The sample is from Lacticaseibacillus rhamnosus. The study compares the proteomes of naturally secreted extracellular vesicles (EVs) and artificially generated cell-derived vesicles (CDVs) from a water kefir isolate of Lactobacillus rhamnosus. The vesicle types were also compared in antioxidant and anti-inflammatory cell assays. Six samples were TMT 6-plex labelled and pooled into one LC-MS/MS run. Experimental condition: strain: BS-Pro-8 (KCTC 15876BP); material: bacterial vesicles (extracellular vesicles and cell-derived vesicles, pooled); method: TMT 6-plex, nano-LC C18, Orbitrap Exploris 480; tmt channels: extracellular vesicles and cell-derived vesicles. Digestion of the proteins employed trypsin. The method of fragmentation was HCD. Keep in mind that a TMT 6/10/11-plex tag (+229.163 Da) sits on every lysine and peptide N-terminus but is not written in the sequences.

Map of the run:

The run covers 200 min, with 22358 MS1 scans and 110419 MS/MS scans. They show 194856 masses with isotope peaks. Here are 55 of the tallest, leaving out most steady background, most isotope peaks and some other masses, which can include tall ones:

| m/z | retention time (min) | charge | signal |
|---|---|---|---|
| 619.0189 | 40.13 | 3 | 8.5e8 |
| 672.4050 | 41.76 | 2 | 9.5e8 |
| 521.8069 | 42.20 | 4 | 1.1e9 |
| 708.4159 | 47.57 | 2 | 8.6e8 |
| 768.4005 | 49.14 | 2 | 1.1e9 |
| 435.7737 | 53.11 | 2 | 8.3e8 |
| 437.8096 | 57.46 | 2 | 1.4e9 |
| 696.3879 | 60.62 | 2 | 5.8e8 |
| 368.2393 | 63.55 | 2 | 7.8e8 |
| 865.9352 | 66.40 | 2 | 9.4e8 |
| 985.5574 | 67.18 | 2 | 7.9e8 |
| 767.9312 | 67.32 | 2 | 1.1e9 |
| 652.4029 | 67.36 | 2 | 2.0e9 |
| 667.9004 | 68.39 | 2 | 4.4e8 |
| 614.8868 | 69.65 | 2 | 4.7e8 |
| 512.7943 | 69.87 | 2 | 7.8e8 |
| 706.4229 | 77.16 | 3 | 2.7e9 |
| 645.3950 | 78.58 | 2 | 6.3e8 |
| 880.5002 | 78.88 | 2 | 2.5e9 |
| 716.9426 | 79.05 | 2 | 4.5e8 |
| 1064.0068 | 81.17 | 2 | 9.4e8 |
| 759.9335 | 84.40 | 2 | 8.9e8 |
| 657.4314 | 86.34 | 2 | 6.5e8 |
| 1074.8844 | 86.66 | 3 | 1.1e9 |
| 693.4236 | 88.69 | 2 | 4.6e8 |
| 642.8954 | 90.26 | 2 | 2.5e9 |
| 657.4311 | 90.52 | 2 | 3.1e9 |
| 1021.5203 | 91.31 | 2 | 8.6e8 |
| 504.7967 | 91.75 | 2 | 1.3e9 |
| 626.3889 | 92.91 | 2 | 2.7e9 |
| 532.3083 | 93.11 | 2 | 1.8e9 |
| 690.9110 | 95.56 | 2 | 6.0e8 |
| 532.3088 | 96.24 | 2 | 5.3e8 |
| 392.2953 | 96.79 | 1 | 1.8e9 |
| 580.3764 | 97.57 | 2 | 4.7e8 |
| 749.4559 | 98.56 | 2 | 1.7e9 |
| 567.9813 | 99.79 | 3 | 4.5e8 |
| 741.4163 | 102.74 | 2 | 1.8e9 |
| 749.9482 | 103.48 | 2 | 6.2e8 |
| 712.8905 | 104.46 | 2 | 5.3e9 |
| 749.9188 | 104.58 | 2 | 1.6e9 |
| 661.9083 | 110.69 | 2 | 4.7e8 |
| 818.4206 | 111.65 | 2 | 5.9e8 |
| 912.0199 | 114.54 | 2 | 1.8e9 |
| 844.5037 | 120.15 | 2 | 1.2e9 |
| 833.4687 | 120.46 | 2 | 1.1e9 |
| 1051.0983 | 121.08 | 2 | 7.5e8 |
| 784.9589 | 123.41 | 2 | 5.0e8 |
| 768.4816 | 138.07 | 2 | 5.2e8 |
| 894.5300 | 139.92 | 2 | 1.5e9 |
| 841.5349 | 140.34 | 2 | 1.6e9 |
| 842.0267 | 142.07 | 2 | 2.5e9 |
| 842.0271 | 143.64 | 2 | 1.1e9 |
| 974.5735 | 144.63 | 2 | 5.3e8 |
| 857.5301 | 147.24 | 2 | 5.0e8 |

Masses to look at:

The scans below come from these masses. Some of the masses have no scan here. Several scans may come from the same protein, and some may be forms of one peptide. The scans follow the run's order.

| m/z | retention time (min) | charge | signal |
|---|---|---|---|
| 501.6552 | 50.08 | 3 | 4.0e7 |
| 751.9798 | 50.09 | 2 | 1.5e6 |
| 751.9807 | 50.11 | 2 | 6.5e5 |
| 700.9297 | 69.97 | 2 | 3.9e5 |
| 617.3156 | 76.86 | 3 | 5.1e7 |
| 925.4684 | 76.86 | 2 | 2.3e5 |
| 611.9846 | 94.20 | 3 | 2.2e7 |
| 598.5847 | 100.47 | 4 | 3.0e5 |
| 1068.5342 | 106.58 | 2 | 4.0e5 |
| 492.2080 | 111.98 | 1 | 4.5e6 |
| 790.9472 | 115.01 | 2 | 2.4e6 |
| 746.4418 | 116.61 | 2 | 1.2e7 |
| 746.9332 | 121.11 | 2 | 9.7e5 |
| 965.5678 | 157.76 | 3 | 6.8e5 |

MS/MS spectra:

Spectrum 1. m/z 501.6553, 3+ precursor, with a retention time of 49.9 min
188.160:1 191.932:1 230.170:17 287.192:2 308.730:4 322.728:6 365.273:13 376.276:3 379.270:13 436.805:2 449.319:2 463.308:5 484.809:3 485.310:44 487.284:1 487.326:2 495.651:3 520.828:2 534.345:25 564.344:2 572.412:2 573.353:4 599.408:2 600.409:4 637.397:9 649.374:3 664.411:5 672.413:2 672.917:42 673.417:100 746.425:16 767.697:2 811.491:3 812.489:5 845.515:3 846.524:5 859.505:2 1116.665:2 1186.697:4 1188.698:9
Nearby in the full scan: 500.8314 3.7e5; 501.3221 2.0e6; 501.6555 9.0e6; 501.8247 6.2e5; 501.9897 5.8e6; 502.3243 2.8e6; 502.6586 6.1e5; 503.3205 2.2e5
Peak assignments:
mz,ion
376.276,y1
463.308,y2
534.345,y3
649.374,y4
746.425,y5
859.505,y6
287.192,b1
322.728,b2++
379.270,b3++
485.310,b5++
520.828,b6++
564.344,b7++
495.651,p-H2O+++
230.170,whole tag
Call: GKLPDASK (confident)
Protein: Triosephosphate isomerase (tpiA, A0A0J6UPB2)

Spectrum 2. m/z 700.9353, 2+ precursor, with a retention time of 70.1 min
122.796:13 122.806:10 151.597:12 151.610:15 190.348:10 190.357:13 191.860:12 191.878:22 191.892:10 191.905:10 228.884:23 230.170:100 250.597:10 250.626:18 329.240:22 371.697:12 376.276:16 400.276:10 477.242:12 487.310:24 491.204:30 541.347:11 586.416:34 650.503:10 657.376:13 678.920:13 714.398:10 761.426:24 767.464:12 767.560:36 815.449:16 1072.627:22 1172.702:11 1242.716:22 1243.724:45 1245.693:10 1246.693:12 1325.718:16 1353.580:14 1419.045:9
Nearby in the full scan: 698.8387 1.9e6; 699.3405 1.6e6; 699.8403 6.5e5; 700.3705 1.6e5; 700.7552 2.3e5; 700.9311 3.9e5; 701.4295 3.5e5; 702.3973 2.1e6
Peak assignments:
mz,ion
376.276,y1
586.416,y3
1072.627,y9
329.240,b1
400.276,b2
657.376,b5
714.398,b6
815.449,b7
230.170,whole tag
Call: VAGAEGTPLK (probable)
Protein: Triosephosphate isomerase (tpiA, A0A0J6UPB2)

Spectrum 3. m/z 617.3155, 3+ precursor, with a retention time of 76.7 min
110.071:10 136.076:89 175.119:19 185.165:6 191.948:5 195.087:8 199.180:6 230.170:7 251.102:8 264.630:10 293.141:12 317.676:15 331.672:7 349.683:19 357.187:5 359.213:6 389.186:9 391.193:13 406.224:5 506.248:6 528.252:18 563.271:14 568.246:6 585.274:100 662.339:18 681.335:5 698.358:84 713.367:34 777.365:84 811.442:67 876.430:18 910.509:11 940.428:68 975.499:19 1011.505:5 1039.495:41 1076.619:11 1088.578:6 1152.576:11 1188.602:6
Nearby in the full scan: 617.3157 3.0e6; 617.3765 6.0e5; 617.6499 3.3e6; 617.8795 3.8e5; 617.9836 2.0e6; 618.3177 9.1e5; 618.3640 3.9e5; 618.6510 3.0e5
Peak assignments:
mz,ion
175.119,y1
391.193,y3
528.252,y4
264.630,y4++
585.274,y5
293.141,y5++
698.358,y6
349.683,y6++
811.442,y7
406.224,y7++
910.509,y8
1188.602,y10
359.213,b1
506.248,b2
563.271,b3
662.339,b4
777.365,b5
940.428,b6
1039.495,b7
1152.576,b8
568.246,y5-NH3
681.335,y6-NH3
713.367,b5-CH4SO
876.430,b6-CH4SO
975.499,b7-CH4SO
1088.578,b8-CH4SO
1011.505,a7
195.087,int. GH
110.071,immonium H
136.076,immonium Y
230.170,whole tag
Call: EM[Oxidation]GVDYVIIGHSER (confident)
Protein: Triosephosphate isomerase (tpiA, A0A0J6UPB2)

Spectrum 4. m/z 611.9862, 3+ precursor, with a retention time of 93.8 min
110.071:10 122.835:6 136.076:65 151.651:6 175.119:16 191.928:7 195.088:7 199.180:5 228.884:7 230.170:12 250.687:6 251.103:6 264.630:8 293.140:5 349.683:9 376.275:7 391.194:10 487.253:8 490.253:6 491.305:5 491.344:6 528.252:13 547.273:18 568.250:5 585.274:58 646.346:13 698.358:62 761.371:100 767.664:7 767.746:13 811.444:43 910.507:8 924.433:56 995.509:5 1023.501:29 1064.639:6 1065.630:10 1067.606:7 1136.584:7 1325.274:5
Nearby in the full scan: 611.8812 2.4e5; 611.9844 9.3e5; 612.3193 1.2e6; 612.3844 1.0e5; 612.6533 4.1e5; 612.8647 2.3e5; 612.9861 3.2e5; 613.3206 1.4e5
Compared with scan 3, the neutral mass is about 15.99 Da lighter. Shared peaks include scan 3's y4, y4++, y5, y5++, y6, y6++, y7 and y8. Moved by the same mass: scan 3's b2 to 490.253, b3 to 547.273, b4 to 646.346, b5 to 761.371, b6 to 924.433.
Peak assignments:
mz,ion
175.119,y1
391.194,y3
528.252,y4
264.630,y4++
585.274,y5
293.140,y5++
698.358,y6
349.683,y6++
811.444,y7
910.507,y8
490.253,b2
547.273,b3
646.346,b4
761.371,b5
924.433,b6
1023.501,b7
1136.584,b8
568.250,y5-NH3
995.509,a7
195.088,int. GH
110.071,immonium H
136.076,immonium Y
230.170,whole tag
Call: EMGVDYVIIGHSER (confident)
Protein: Triosephosphate isomerase (tpiA, A0A0J6UPB2)

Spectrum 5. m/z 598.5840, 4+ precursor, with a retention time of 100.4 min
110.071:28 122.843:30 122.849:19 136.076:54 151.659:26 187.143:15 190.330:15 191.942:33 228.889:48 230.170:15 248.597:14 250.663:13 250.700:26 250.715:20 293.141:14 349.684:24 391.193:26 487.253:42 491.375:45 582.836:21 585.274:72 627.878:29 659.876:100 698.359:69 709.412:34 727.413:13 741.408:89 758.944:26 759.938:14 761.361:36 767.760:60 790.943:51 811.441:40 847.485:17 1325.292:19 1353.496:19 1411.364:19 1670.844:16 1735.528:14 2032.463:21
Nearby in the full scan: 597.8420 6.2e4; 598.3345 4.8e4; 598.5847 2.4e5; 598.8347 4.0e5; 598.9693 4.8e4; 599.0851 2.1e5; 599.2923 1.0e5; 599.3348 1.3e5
Against scan 3, the neutral mass is about 541.38 Da heavier. The peaks in common include that scan's y3, y5, y5++, y6, y6++ and y7.
Peak assignments:
mz,ion
391.193,y3
585.274,y5
293.141,y5++
698.359,y6
349.684,y6++
811.441,y7
659.876,b8++
741.408,b9++
790.943,b10++
847.485,b11++
110.071,immonium H
136.076,immonium Y
230.170,whole tag
Call: ALKEM[Oxidation]GVDYVIIGHSER (probable)
Protein: Triosephosphate isomerase (tpiA, A0A0J6UPB2)

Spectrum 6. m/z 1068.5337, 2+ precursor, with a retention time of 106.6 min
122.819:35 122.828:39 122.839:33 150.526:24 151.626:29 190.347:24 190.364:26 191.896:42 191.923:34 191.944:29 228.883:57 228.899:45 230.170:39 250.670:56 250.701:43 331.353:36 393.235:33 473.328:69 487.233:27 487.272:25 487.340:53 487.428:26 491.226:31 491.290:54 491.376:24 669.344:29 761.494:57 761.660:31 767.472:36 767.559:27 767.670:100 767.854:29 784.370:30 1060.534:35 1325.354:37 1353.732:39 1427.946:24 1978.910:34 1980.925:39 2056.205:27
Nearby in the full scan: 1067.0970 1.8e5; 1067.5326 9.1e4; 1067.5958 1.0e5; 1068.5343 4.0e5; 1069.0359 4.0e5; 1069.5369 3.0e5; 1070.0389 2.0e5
Peak assignments:
mz,ion
473.328,y2
393.235,b1
669.344,b3
784.370,b4
230.170,whole tag
Call: YFEDEGAFTGETSPK (possible)
Protein: Triosephosphate isomerase (tpiA, A0A0J6UPB2), if the peptide is right

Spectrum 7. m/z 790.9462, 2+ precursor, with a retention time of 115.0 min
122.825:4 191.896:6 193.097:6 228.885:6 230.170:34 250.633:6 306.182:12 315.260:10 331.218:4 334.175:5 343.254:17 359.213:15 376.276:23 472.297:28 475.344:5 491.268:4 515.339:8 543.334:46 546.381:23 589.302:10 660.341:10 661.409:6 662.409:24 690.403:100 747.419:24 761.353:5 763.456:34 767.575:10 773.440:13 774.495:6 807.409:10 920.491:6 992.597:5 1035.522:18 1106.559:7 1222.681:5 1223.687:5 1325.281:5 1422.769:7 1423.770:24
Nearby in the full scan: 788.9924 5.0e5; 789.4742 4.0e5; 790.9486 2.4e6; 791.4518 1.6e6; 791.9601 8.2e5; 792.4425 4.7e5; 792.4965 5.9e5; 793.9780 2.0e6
Peak assignments:
mz,ion
376.276,y1
475.344,y2
546.381,y3
661.409,y4
774.495,y5
992.597,y7
1222.681,y9
359.213,b1
589.302,b3
660.341,b4
807.409,b5
920.491,b6
1035.522,b7
1106.559,b8
331.218,a1
230.170,whole tag
1223.687,y9 iso1
Call: ETQ[Deamidated]AFLDAVK (probable)
Protein: Triosephosphate isomerase (tpiA, A0A0J6UPB2)

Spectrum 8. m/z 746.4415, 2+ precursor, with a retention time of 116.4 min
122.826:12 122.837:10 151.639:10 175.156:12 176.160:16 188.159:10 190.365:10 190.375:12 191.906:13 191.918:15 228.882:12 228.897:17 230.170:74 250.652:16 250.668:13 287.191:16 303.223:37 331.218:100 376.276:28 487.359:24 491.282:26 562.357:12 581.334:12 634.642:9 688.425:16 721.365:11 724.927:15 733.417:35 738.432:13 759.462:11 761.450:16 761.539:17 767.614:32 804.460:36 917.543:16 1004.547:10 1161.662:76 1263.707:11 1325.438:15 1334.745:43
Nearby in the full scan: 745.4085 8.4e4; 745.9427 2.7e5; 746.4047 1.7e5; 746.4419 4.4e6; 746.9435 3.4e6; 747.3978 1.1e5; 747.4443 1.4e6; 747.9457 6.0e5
Peak assignments:
mz,ion
376.276,y1
562.357,y2
733.417,y4
804.460,y5
917.543,y6
1161.662,y8
581.334,y8++
331.218,b1
688.425,b4
759.462,b5
303.223,a1
230.170,whole tag
Call: TPFIAGNWK (confident)
Protein: Triosephosphate isomerase (tpiA, A0A0J6UPB2)

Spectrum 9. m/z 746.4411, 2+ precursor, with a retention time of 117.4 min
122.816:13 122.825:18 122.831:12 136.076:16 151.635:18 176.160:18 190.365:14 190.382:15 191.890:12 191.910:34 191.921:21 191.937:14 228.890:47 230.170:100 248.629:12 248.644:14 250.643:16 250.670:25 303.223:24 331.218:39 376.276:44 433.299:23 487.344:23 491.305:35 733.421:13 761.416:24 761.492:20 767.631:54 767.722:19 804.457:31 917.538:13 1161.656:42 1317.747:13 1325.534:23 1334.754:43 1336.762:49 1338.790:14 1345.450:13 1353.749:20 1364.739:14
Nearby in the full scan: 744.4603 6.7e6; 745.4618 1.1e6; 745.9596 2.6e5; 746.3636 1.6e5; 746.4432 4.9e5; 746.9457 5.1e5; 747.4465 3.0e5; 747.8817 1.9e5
The same precursor as scan 8. Shared peaks include that scan's b1, y1, y4, y5, y6 and y8.
Peak assignments:
mz,ion
376.276,y1
733.421,y4
804.457,y5
917.538,y6
1161.656,y8
331.218,b1
303.223,a1
230.170,whole tag
Call: TPFIAGNWK (confident)
Protein: Triosephosphate isomerase (tpiA, A0A0J6UPB2)

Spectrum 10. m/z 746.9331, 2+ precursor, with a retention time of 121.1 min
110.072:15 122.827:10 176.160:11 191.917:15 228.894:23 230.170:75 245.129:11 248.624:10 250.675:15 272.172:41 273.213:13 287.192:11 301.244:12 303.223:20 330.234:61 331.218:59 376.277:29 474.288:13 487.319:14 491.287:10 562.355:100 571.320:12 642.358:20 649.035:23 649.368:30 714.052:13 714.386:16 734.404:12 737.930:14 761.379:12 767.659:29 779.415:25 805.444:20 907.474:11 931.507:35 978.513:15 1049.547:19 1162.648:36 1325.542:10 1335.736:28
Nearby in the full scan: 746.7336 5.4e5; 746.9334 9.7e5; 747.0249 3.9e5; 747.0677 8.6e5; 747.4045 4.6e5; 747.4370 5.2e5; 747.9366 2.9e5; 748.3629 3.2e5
Against scan 8, the neutral mass is about 0.98 Da heavier. Shared peaks include scan 8's b1, y1 and y2. Shifted by that mass: scan 8's y4 to 734.404, y5 to 805.444, y8 to 1162.648.
Peak assignments:
mz,ion
376.277,y1
562.355,y2
734.404,y4
805.444,y5
1162.648,y8
331.218,b1
931.507,b7
303.223,a1
737.930,p-H2O++
230.170,whole tag
Call: TPFIAGN[Deamidated]WK (confident)
Protein: Triosephosphate isomerase (tpiA, A0A0J6UPB2)

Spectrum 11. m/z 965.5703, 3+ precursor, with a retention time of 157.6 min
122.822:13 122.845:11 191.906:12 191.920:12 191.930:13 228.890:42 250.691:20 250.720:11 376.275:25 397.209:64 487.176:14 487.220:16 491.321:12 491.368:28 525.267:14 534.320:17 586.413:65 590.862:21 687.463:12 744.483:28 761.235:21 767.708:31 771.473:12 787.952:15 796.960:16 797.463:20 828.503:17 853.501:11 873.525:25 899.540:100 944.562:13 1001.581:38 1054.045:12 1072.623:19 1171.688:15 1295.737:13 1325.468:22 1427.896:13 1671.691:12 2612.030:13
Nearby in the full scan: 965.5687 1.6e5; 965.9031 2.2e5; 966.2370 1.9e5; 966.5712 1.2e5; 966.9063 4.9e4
Relative to scan 2, this peptide measures about 1493.83 Da heavier. Shared peaks include that scan's y1, y3 and y9.
Peak assignments:
mz,ion
376.275,y1
586.413,y3
687.463,y4
744.483,y5
873.525,y6
944.562,y7
1001.581,y8
1072.623,y9
1171.688,y10
771.473,b5
828.503,b6
899.540,b7
1295.737,b11
397.209,int. PAID
Call: VETVIGAPAIDLTTLVAGAEGTPLK (confident)
Protein: Triosephosphate isomerase (tpiA, A0A0J6UPB2)

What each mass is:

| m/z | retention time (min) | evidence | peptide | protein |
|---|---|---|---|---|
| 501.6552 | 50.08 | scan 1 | GKLPDASK | tpiA |
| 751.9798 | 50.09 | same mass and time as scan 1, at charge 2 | GKLPDASK | tpiA |
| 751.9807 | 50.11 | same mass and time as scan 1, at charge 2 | GKLPDASK | tpiA |
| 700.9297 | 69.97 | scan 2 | VAGAEGTPLK | tpiA |
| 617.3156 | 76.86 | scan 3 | EM[Oxidation]GVDYVIIGHSER | tpiA |
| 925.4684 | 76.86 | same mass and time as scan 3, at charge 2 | EM[Oxidation]GVDYVIIGHSER | tpiA |
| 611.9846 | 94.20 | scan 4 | EMGVDYVIIGHSER | tpiA |
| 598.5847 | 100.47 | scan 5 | ALKEM[Oxidation]GVDYVIIGHSER | tpiA |
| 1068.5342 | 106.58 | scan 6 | YFEDEGAFTGETSPK (uncertain) | tpiA, if the peptide is right |
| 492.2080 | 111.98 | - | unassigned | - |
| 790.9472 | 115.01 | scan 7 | ETQ[Deamidated]AFLDAVK | tpiA |
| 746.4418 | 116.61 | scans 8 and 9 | TPFIAGNWK | tpiA |
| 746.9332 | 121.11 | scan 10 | TPFIAGN[Deamidated]WK | tpiA |
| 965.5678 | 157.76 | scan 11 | VETVIGAPAIDLTTLVAGAEGTPLK | tpiA |

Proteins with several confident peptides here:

- Scans 1, 2, 3, 4, 5, 7, 8, 9, 10 and 11: 7 peptides of Triosephosphate isomerase (tpiA, A0A0J6UPB2). These scans cover residues 3-11, 18-60 and 82-98 of its 251 residues. Scan 6 may belong here too.